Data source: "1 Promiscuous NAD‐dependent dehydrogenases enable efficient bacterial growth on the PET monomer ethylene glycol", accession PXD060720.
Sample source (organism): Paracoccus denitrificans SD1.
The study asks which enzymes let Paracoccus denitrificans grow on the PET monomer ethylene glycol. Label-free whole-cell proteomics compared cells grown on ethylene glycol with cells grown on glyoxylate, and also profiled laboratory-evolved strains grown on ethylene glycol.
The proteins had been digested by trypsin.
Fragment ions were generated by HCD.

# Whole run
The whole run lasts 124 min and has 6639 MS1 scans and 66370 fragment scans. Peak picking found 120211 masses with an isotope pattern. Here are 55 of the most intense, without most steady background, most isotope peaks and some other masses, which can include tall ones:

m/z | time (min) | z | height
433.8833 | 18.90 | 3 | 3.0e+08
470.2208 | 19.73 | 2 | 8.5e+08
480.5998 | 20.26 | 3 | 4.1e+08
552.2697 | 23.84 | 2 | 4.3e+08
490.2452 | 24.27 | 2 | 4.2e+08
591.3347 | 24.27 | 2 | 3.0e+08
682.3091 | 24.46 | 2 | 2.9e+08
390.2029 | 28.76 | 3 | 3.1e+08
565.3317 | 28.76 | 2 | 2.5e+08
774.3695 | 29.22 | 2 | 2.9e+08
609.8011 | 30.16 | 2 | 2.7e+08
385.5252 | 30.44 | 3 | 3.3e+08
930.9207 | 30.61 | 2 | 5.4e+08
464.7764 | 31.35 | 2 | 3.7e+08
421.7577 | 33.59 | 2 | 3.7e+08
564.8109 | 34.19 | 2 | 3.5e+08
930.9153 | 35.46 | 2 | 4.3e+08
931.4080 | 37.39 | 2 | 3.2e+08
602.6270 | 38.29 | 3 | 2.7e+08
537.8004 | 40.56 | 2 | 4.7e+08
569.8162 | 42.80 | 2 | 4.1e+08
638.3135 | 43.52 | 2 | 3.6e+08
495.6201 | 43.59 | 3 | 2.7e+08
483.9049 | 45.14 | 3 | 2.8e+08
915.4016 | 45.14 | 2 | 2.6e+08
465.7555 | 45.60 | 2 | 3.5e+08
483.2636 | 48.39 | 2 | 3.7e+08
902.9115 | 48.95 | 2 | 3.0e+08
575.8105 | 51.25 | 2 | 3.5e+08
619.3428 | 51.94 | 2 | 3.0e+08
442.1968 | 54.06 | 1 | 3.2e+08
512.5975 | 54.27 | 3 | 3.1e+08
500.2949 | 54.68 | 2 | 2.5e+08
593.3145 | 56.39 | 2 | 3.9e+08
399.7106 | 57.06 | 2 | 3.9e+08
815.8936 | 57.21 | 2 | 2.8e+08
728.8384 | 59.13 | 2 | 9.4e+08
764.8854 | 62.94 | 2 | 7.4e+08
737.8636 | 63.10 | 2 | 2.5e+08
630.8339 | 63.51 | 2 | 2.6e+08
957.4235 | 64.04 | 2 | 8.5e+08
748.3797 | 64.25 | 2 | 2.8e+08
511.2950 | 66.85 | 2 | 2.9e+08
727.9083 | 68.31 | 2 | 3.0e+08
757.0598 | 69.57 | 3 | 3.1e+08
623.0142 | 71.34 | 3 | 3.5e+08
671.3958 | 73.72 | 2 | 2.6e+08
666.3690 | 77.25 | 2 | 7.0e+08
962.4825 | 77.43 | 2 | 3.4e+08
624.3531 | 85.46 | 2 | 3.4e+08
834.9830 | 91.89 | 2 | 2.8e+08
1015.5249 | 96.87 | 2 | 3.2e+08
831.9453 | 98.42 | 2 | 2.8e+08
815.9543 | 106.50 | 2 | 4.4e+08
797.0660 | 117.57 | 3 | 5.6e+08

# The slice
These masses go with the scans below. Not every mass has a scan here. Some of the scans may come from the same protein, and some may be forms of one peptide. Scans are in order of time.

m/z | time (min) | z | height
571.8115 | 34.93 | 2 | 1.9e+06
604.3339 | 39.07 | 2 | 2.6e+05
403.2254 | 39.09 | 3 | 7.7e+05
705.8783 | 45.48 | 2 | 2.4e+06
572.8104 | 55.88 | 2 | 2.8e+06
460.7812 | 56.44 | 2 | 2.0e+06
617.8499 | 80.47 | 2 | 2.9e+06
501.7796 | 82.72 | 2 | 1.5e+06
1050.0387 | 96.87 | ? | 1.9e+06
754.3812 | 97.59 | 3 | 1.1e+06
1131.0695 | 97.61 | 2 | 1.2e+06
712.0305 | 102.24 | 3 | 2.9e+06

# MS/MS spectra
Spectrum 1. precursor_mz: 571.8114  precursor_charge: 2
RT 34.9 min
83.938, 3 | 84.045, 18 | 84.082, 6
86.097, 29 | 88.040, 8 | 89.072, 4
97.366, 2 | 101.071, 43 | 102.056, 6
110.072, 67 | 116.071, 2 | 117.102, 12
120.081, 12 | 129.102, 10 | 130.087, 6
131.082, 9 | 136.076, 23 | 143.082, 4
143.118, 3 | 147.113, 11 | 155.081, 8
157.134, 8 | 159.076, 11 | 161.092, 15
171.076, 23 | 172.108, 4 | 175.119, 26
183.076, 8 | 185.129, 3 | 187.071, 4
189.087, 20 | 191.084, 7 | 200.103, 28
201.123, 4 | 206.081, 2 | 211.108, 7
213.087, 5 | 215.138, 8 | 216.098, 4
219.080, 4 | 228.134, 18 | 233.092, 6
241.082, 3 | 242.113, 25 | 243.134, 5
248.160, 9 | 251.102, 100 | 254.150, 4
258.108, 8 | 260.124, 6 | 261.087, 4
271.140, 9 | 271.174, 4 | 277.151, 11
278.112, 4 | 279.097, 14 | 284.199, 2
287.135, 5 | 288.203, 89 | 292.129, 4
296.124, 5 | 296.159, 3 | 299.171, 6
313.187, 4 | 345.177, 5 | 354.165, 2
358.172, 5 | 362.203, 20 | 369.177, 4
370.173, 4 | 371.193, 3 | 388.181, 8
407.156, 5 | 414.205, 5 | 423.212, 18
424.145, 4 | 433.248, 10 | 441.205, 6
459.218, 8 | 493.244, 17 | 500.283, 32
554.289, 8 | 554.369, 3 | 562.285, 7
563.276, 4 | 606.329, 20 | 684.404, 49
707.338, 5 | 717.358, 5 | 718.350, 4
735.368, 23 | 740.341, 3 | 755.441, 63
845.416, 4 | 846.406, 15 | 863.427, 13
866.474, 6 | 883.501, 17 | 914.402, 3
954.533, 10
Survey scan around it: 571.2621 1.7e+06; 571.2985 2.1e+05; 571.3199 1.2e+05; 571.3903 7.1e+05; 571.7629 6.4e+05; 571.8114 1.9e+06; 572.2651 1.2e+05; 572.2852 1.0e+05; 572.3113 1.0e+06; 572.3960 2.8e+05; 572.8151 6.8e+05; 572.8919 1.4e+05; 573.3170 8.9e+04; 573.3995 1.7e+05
Proposed sequence: TSAQALAPDIR
Probability: 99%
Assigned peaks: y1 at 175.119; y2 at 288.203; y4 at 500.283; y6 at 684.404; y7 at 755.441; y8 at 883.501; y9 at 954.533; b2 at 189.087; b3 at 260.124; b4 at 388.181; b5 at 459.218; y2-NH3 at 271.174; y8-NH3 at 866.474; y8-H2O++ at 433.248; b2-H2O at 171.076; b3-H2O at 242.113; b4-H2O at 370.173; b5-H2O at 441.205; b6-H2O at 554.289; a2 at 161.092; int(AQA) at 271.140; int(SAQ) at 287.135; int(QAL) at 313.187; int(SAQA) at 358.172; Q-NH3 immonium at 84.045; L/I immonium at 86.097; D immonium at 88.040; Q immonium at 101.071
Apparently also in the isolation window: DYQELMNTK/2 at m/z 571.26, with y1 at 147.113; y2 at 248.160; b2 at 279.097; y3 at 362.203; b3 at 407.156; y4 at 493.244; y5 at 606.329; y6 at 735.368; y7 at 863.427

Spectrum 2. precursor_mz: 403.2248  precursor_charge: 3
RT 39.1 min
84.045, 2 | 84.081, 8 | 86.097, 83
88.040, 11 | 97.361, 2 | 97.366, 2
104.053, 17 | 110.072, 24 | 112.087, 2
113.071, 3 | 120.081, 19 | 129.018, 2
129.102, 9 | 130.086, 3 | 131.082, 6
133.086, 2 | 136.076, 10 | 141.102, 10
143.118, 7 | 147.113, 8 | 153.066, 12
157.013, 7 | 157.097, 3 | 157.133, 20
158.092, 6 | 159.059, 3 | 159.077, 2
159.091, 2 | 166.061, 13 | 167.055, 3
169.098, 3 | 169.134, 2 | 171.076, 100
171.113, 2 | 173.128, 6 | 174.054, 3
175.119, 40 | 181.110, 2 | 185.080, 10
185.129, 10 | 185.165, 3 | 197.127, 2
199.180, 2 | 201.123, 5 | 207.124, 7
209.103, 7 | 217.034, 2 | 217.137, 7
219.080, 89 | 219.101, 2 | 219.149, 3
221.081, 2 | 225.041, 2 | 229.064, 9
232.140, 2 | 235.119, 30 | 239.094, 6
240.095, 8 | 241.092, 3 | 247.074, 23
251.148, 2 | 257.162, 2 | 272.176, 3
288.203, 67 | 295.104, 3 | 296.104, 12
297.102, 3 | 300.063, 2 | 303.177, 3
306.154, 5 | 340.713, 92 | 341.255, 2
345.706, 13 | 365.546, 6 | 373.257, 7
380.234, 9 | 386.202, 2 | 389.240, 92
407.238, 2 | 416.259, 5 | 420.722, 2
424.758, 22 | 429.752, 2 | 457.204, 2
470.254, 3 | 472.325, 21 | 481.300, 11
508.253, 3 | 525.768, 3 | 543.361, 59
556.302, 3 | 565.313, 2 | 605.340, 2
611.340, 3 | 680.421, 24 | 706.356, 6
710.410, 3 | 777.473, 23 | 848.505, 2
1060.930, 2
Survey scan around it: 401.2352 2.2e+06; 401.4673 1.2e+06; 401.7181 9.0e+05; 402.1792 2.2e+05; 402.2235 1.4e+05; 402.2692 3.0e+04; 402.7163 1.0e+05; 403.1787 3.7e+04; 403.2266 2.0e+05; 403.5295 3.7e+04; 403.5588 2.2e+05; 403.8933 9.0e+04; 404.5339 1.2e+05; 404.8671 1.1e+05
Proposed sequence: DMIAPHAVVVR
Probability: 99%
Assigned peaks: y1 at 175.119; y3 at 373.257; y4 at 472.325; y5 at 543.361; y6 at 680.421; y6++ at 340.713; y7 at 777.473; y7++ at 389.240; y8 at 848.505; y8++ at 424.758; y9++ at 481.300; b2 at 247.074; y1-NH3 at 158.092; y2-NH3 at 257.162; b2-H2O at 229.064; a1 at 88.040; a2 at 219.080; int(AP-CO) at 141.102; int(AV-CO) at 143.118; int(IA-CO) at 157.133; int(AP) at 169.098; int(AV) at 171.113; int(HA-CO) at 181.110; int(IA) at 185.129; int(PH-CO) at 207.124; int(HA) at 209.103; int(PH) at 235.119; int(APH) at 306.154; int(HAVV) at 407.238; L/I immonium at 86.097; M immonium at 104.053; H immonium at 110.072; R-NH3 immonium at 112.087

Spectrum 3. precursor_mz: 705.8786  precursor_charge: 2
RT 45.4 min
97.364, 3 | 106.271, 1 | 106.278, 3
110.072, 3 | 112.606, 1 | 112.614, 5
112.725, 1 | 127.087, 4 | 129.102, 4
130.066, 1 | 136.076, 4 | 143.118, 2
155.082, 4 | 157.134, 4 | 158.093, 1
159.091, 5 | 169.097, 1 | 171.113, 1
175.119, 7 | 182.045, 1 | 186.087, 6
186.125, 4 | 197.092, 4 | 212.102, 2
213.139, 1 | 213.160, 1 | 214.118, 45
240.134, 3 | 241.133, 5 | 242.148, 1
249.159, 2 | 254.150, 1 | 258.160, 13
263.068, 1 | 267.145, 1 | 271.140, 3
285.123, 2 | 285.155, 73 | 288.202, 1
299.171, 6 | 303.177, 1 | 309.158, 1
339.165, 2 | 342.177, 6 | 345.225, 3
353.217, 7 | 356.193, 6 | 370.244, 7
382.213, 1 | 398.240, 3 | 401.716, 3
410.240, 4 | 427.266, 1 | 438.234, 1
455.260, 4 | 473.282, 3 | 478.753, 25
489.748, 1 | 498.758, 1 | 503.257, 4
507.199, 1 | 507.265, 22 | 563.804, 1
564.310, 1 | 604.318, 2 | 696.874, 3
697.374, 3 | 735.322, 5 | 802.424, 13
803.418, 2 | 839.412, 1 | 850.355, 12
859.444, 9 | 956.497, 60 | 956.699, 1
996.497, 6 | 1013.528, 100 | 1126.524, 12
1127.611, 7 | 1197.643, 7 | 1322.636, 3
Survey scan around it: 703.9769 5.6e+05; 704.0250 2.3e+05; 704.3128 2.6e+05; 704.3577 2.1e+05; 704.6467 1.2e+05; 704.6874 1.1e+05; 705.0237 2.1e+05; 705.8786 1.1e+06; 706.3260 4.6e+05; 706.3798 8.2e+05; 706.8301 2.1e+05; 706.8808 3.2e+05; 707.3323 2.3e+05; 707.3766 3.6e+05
Proposed sequence: VNAIGPGPTMQGIR
Probability: 99%
Assigned peaks: y1 at 175.119; y2 at 288.202; y3 at 345.225; y4 at 473.282; y5 at 604.318; y7 at 802.424; y7++ at 401.716; y8 at 859.444; y9 at 956.497; y9++ at 478.753; y10 at 1013.528; y10++ at 507.265; y11++ at 563.804; y12 at 1197.643; b2 at 214.118; b3 at 285.155; b4 at 398.240; b5 at 455.260; y1-NH3 at 158.093; y10-NH3 at 996.497; b2-NH3 at 197.092; b3-H2O at 267.145; b5-NH3 at 438.234; a2 at 186.125; a4 at 370.244; a5 at 427.266; precursor-H2O++ at 696.874; int(GP-CO) at 127.087; int(IG-CO) at 143.118; int(GP) at 155.082; int(IG) at 171.113; int(NA) at 186.087; int(GPG) at 212.102; int(AIG) at 242.148; int(NAI) at 299.171; int(NAIG) at 356.193; y11++ M+1 at 564.310; precursor-H2O++ M+1 at 697.374

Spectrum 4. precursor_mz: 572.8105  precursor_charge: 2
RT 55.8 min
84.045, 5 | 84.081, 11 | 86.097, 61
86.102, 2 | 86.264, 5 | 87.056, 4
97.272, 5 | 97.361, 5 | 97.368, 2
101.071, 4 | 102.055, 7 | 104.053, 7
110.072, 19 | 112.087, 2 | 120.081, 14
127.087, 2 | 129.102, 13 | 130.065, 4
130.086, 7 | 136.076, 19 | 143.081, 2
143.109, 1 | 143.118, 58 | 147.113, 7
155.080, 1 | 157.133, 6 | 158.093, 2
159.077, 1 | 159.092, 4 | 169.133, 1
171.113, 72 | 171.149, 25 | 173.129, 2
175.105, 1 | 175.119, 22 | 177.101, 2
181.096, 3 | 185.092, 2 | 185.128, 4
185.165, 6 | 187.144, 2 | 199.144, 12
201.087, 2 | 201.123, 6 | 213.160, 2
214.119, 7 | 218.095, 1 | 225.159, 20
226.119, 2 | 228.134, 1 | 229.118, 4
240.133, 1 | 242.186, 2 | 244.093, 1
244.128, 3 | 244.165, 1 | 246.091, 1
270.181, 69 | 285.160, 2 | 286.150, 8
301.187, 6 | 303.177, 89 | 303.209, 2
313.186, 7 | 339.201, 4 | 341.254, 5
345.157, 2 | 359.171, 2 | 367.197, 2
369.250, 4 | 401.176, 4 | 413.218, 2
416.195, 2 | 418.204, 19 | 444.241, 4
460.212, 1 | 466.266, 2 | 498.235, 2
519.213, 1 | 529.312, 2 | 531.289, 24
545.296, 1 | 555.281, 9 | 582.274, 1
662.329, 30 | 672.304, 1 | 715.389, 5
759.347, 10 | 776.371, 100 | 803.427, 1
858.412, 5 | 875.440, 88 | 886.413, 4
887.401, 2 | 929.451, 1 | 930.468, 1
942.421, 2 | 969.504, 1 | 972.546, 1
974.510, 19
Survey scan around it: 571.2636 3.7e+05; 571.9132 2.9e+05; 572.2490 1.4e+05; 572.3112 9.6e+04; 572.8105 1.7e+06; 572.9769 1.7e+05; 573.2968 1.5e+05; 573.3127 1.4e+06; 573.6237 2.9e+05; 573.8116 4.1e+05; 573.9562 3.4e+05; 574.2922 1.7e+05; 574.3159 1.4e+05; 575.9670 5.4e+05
Proposed sequence: GLVVNMIDQR
Probability: 99%
Assigned peaks: y1 at 175.119; y2 at 303.177; y3 at 418.204; y4 at 531.289; y5 at 662.329; y6 at 776.371; y7 at 875.440; y8 at 974.510; b2 at 171.113; b3 at 270.181; b4 at 369.250; y1-NH3 at 158.093; y2-NH3 at 286.150; y3-NH3 at 401.176; y6-NH3 at 759.347; y7-NH3 at 858.412; b5-NH3 at 466.266; a2 at 143.118; a3 at 242.186; a4 at 341.254; int(VV-CO) at 171.149; int(LV-CO) at 185.165; int(VV) at 199.144; int(ID-CO) at 201.123; int(LV) at 213.160; int(VN) at 214.119; int(NM-CO) at 218.095; int(ID) at 229.118; int(DQ) at 244.093; int(NM) at 246.091; int(VVN) at 313.186; int(VNM) at 345.157; Q-NH3 immonium at 84.045; L/I immonium at 86.097; N immonium at 87.056; Q immonium at 101.071; M immonium at 104.053; R-NH3 immonium at 112.087

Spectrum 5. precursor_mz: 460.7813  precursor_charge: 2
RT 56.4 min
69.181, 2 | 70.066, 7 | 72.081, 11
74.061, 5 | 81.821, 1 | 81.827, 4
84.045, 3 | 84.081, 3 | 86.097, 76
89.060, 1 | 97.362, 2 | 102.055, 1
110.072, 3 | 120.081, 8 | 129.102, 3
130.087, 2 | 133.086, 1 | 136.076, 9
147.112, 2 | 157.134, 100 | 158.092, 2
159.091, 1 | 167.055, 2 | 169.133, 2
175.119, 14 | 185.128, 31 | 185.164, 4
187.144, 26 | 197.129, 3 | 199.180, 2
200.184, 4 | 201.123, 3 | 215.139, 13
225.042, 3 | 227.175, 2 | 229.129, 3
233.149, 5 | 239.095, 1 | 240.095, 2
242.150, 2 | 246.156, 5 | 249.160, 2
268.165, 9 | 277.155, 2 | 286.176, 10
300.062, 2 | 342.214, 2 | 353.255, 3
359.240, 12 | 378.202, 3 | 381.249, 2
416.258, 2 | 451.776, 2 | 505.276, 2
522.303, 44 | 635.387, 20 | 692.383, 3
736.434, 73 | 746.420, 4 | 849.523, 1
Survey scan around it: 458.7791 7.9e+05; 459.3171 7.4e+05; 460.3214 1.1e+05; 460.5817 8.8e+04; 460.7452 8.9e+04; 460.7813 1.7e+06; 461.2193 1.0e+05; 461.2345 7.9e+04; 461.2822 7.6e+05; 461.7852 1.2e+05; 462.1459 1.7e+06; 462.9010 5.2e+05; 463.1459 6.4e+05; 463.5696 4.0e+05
Proposed sequence: AITLYLAR
Probability: 99%
Assigned peaks: y1 at 175.119; y2 at 246.156; y3 at 359.240; y4 at 522.303; y5 at 635.387; y6 at 736.434; y7 at 849.523; b2 at 185.128; b3 at 286.176; y1-NH3 at 158.092; y2-NH3 at 229.129; y3-NH3 at 342.214; y4-NH3 at 505.276; y7-H2O++ at 416.258; b3-H2O at 268.165; b4-H2O at 381.249; a2 at 157.134; precursor-H2O++ at 451.776; int(IT-CO) at 187.144; int(IT-H2O) at 197.129; int(IT) at 215.139; int(LY-CO) at 249.160; int(LY) at 277.155; int(TLY) at 378.202; T immonium at 74.061; L/I immonium at 86.097; Y immonium at 136.076

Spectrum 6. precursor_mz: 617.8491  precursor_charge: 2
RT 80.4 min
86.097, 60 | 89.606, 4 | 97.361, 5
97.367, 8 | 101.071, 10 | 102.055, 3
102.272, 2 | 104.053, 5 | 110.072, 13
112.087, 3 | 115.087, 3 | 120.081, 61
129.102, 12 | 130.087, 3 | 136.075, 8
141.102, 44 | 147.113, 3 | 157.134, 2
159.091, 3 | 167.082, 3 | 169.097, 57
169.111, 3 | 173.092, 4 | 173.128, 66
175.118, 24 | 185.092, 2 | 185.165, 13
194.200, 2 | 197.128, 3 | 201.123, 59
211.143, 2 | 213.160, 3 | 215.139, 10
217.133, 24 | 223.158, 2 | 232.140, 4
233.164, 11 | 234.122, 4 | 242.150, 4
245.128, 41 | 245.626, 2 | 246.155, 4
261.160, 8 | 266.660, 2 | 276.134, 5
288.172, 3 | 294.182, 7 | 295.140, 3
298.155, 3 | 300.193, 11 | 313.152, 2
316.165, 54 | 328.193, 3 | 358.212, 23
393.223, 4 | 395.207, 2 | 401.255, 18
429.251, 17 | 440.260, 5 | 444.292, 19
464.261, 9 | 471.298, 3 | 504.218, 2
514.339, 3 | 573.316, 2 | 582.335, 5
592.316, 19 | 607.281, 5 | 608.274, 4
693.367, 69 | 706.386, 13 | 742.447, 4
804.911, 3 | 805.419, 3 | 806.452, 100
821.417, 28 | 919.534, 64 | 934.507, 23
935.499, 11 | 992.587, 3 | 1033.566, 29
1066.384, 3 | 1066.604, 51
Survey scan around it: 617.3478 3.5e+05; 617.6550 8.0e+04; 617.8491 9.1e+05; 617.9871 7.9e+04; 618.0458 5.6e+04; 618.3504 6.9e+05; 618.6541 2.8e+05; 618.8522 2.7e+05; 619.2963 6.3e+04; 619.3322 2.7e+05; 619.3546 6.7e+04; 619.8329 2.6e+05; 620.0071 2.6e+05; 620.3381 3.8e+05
Proposed sequence: APFILTQAFAR
Probability: 99%
Assigned peaks: y1 at 175.118; y2 at 246.155; y3 at 393.223; y4 at 464.261; y5 at 592.316; y6 at 693.367; y7 at 806.452; y8 at 919.534; y9 at 1066.604; y10++ at 582.335; b2 at 169.097; b3 at 316.165; b4 at 429.251; b3-H2O at 298.155; a2 at 141.102; a3 at 288.172; a4 at 401.255; int(LT-H2O) at 197.128; int(LT) at 215.139; int(PF-CO) at 217.133; int(FI-CO) at 233.164; int(PF) at 245.128; int(FI) at 261.160; int(PFI) at 358.212; int(PFIL) at 471.298; L/I immonium at 86.097; Q immonium at 101.071; R-NH3 immonium at 112.087; F immonium at 120.081

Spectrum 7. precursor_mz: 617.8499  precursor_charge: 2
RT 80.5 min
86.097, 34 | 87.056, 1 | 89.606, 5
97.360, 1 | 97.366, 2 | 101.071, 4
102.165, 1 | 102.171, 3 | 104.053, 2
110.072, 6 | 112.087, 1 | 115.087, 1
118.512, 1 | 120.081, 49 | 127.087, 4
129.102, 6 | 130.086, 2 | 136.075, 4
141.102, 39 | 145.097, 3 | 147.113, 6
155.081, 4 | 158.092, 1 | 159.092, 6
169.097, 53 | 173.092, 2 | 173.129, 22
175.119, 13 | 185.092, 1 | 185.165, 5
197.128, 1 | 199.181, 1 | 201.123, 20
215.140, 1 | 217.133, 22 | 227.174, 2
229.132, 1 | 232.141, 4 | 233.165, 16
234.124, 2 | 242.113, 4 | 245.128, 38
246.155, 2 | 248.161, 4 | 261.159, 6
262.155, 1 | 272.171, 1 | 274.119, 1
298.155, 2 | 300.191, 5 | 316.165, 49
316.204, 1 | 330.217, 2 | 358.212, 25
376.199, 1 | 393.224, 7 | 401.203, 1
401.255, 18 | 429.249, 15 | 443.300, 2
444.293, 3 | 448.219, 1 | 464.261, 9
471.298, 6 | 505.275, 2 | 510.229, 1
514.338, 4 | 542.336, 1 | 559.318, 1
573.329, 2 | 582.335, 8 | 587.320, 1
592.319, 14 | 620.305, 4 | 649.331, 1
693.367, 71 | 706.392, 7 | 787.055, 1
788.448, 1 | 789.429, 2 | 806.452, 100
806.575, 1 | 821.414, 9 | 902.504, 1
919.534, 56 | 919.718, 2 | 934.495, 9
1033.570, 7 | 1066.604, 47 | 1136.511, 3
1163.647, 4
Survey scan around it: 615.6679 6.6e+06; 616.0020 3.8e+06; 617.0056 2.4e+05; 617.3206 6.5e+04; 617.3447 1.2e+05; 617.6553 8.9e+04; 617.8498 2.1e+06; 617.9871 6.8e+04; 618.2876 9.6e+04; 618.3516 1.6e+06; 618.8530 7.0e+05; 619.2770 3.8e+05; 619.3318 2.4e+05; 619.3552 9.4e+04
Same precursor as scan 6 and at about the same time. Recurring here: that scan's y3, y4, y5, y6, y7, y8, y9 and y10++.
Proposed sequence: APFILTQAFAR
Probability: 99%
Assigned peaks: y1 at 175.119; y2 at 246.155; y3 at 393.224; y4 at 464.261; y5 at 592.319; y6 at 693.367; y7 at 806.452; y8 at 919.534; y9 at 1066.604; y10 at 1163.647; y10++ at 582.335; b2 at 169.097; b3 at 316.165; b4 at 429.249; b5 at 542.336; y1-NH3 at 158.092; y2-NH3 at 229.132; y3-NH3 at 376.199; y7-H2O at 788.448; y7-NH3 at 789.429; y8-NH3 at 902.504; y10-H2O++ at 573.329; b3-H2O at 298.155; a2 at 141.102; a4 at 401.255; a5 at 514.338; int(LT-H2O) at 197.128; int(IL-CO) at 199.181; int(LT) at 215.140; int(PF-CO) at 217.133; int(IL) at 227.174; int(FI-CO) at 233.165; int(PF) at 245.128; int(FI) at 261.159; int(PFI) at 358.212; int(TQAF) at 448.219; int(PFIL) at 471.298; L/I immonium at 86.097; Q immonium at 101.071; R-NH3 immonium at 112.087; F immonium at 120.081

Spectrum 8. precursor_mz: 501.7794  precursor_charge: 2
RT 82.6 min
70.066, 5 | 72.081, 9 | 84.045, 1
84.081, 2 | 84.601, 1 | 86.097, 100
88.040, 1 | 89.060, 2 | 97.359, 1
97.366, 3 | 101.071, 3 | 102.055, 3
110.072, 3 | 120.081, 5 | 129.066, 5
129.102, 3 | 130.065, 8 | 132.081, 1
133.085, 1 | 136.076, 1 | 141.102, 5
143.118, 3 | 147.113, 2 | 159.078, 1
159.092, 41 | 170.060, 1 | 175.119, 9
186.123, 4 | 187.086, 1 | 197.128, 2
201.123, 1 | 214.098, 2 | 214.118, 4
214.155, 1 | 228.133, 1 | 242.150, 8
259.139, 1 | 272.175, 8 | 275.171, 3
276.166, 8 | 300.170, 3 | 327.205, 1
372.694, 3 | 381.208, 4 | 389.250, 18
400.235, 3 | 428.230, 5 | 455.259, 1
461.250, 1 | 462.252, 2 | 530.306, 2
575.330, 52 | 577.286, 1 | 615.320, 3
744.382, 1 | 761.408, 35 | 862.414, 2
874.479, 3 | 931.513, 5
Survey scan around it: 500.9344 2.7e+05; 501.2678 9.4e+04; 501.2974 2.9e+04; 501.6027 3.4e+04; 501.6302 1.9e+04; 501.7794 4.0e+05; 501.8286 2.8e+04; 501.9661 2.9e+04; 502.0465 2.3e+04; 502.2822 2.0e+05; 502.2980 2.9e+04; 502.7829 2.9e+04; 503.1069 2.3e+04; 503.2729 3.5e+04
Proposed sequence: AGLWWLTR
Probability: 99%
Assigned peaks: y1 at 175.119; y2 at 276.166; y3 at 389.250; y4 at 575.330; y5 at 761.408; y5++ at 381.208; y7 at 931.513; b2 at 129.066; b3 at 242.150; b4 at 428.230; y2-NH3 at 259.139; y5-NH3 at 744.382; y5-NH3++ at 372.694; a2 at 101.071; a3 at 214.155; a4 at 400.235; int(LW-CO) at 272.175; int(LW) at 300.170; L/I immonium at 86.097; W immonium at 159.092
Apparently also in the isolation window: NVIQAIGDIDWGAK/3 at m/z 500.60, with y1 at 147.113; b2 at 214.118; y3 at 275.171; b3 at 327.205; b4 at 455.259; y4 at 461.250

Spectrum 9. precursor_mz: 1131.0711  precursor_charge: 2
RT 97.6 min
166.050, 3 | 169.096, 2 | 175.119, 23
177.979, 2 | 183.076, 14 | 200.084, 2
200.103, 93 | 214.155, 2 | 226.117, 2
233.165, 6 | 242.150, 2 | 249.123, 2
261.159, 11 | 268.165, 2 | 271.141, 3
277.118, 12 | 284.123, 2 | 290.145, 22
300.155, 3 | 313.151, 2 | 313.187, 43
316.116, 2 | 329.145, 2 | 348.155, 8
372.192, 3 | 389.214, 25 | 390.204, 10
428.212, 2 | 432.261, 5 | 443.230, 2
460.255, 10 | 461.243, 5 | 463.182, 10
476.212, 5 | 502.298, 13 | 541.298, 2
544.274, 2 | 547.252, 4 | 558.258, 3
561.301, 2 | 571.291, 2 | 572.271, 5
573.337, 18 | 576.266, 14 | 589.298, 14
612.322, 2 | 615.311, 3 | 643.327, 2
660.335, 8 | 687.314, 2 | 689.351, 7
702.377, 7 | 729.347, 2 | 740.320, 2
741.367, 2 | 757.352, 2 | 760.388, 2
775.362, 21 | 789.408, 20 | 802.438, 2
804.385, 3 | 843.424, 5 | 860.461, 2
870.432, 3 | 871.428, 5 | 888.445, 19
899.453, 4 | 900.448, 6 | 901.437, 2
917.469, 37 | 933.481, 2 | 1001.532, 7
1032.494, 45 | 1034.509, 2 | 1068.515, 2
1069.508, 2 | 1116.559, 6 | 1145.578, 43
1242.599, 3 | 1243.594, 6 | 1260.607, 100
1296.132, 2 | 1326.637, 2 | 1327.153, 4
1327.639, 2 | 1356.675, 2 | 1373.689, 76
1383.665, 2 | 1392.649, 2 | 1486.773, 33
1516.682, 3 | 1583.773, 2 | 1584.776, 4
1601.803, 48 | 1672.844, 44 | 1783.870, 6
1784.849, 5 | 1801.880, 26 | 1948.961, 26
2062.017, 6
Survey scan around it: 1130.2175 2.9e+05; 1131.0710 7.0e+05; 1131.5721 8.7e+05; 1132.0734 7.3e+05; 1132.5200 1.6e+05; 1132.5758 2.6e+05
Proposed sequence: AQIFEADLLDLDQSEALVDR
Probability: 99%
Assigned peaks: y1 at 175.119; y2 at 290.145; y3 at 389.214; y4 at 502.298; y5 at 573.337; y6 at 702.377; y7 at 789.408; y8 at 917.469; y9 at 1032.494; y10 at 1145.578; y11 at 1260.607; y12 at 1373.689; y13 at 1486.773; y14 at 1601.803; y15 at 1672.844; y16 at 1801.880; y16++ at 901.437; y17 at 1948.961; y18 at 2062.017; b2 at 200.103; b3 at 313.187; b4 at 460.255; b5 at 589.298; b6 at 660.335; b7 at 775.362; b8 at 888.445; b9 at 1001.532; b10 at 1116.559; y8-H2O at 899.453; y8-NH3 at 900.448; y11-H2O at 1242.599; y12-NH3 at 1356.675; y14-NH3 at 1584.776; y16-H2O at 1783.870; y16-NH3 at 1784.849; b2-NH3 at 183.076; b4-NH3 at 443.230; b5-H2O at 571.291; b5-NH3 at 572.271; b7-H2O at 757.352; b8-H2O at 870.432; b12-NH3 at 1327.639; a4 at 432.261; a5 at 561.301; int(QI-CO) at 214.155; int(IF-CO) at 233.165; int(QI) at 242.150; int(FE-CO) at 249.123; int(IF) at 261.159; int(FE) at 277.118; int(ADL) at 300.155; int(EAD) at 316.116; int(FEA) at 348.155; int(IFE-H2O) at 372.192; int(IFE) at 390.204; int(FEAD) at 463.182

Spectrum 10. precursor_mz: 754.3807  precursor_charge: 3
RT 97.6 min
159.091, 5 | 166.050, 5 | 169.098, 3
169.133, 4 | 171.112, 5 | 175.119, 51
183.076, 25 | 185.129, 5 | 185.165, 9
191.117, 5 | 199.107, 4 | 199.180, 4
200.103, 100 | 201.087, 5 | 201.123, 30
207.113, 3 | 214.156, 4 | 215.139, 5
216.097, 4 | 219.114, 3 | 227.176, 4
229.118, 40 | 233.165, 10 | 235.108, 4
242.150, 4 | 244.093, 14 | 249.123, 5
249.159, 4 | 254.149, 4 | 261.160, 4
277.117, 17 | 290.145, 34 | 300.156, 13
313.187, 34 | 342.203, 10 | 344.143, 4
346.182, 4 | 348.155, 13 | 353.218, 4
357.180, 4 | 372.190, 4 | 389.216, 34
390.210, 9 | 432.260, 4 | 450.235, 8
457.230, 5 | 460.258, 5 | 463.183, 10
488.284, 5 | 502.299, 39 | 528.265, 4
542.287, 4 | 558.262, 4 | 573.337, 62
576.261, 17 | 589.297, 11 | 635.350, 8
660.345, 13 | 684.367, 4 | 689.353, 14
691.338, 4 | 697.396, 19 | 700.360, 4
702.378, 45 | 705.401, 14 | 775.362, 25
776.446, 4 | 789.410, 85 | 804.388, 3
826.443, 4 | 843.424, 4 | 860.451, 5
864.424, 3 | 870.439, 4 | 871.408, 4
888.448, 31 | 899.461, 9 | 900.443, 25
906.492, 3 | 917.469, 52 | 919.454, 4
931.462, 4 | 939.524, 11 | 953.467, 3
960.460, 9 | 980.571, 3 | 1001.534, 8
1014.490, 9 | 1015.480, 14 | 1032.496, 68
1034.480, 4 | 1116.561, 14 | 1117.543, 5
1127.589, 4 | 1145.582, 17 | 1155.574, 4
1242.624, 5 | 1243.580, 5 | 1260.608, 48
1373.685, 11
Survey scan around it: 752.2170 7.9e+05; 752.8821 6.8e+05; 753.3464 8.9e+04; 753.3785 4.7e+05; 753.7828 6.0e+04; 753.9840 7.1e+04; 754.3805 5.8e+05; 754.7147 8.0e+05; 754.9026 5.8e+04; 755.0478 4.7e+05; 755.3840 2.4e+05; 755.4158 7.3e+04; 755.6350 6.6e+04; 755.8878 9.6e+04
The same neutral mass as scan 9, at another charge and at about the same time. Recurring here: that scan's y5, y6, y7, y8, y9, y10, y11 and y12.
Proposed sequence: AQIFEADLLDLDQSEALVDR
Probability: 99%
Assigned peaks: y1 at 175.119; y2 at 290.145; y3 at 389.216; y4 at 502.299; y5 at 573.337; y6 at 702.378; y7 at 789.410; y8 at 917.469; y9 at 1032.496; y10 at 1145.582; y11 at 1260.608; y12 at 1373.685; b2 at 200.103; b3 at 313.187; b4 at 460.258; b5 at 589.297; b7 at 775.362; b8 at 888.448; b9 at 1001.534; b10 at 1116.561; y3-NH3 at 372.190; y6-H2O at 684.367; y8-H2O at 899.461; y8-NH3 at 900.443; y8-H2O++ at 450.235; y9-H2O at 1014.490; y11-NH3 at 1243.580; b2-NH3 at 183.076; b8-H2O at 870.439; a4 at 432.260; a8 at 860.451; int(AL) at 185.129; int(LL-CO) at 199.180; int(EA) at 201.087; int(DL-CO) at 201.123; int(QI-CO) at 214.156; int(QS) at 216.097; int(LL) at 227.176; int(DL) at 229.118; int(IF-CO) at 233.165; int(QI) at 242.150; int(DQ) at 244.093; int(FE-CO) at 249.123; int(IF) at 261.160; int(FE) at 277.117; int(ADL) at 300.156; int(DLL) at 342.203; int(DLD) at 344.143; int(FEA) at 348.155; int(LDQ) at 357.180; int(DLLD) at 457.230; int(FEAD) at 463.183

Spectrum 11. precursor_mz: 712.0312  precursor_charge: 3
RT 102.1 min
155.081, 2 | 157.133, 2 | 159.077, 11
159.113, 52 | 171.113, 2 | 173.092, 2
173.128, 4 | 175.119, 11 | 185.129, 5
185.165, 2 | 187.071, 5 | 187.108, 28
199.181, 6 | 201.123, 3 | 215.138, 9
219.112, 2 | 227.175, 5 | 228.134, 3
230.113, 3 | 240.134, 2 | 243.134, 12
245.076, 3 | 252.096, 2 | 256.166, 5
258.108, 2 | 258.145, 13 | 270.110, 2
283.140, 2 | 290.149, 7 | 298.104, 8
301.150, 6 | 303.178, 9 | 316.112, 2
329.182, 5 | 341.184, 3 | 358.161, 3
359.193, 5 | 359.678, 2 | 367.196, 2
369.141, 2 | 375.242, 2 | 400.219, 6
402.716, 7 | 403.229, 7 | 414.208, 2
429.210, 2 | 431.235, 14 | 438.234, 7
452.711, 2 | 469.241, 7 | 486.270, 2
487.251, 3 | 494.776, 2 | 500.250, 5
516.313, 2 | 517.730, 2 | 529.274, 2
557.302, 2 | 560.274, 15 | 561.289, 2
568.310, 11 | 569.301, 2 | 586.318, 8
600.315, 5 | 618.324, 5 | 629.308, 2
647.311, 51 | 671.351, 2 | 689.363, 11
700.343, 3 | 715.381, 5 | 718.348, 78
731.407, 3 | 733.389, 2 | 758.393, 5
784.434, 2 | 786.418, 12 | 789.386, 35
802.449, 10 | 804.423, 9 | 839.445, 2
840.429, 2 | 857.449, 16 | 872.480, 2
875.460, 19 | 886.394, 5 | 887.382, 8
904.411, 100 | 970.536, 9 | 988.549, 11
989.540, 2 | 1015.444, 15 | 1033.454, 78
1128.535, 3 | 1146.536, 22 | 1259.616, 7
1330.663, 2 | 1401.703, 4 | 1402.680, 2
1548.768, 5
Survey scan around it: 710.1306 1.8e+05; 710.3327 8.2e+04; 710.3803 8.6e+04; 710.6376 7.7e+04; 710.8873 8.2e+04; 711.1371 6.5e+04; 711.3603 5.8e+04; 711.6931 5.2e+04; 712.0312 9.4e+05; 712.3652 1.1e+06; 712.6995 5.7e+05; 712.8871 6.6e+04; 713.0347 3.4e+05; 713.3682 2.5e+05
Proposed sequence: no peptide assigned

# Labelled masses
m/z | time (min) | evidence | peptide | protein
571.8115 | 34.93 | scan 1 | TSAQALAPDIR | Short-chain dehydrogenase/reductase SDR (A1B4F8)
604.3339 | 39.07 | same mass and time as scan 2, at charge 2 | DMIAPHAVVVR | ATPase, P-type (Transporting), HAD superfamily, subfamily IC (A1BCB8)
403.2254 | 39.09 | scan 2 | DMIAPHAVVVR | ATPase, P-type (Transporting), HAD superfamily, subfamily IC (A1BCB8)
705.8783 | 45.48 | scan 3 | VNAIGPGPTMQGIR | Short-chain dehydrogenase/reductase SDR (A1B4F8)
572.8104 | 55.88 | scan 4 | GLVVNMIDQR | Short-chain dehydrogenase/reductase SDR (A1B4F8)
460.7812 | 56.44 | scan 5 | AITLYLAR | Short-chain dehydrogenase/reductase SDR (A1B4F8)
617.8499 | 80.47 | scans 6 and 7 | APFILTQAFAR | Short-chain dehydrogenase/reductase SDR (A1B4F8)
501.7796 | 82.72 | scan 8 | AGLWWLTR | Short-chain dehydrogenase/reductase SDR (A1B4F8)
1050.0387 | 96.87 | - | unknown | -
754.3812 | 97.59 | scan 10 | AQIFEADLLDLDQSEALVDR | Short-chain dehydrogenase/reductase SDR (A1B4F8)
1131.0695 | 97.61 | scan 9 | AQIFEADLLDLDQSEALVDR | Short-chain dehydrogenase/reductase SDR (A1B4F8)
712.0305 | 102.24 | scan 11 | unknown | -

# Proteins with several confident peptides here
- Scans 1, 3, 4, 5, 6, 7, 8, 9 and 10: 7 peptides of Short-chain dehydrogenase/reductase SDR (Pden_2311, A1B4F8). These scans cover residues 15-22, 52-71, 112-122, 138-147 and 163-195 of its 256 residues.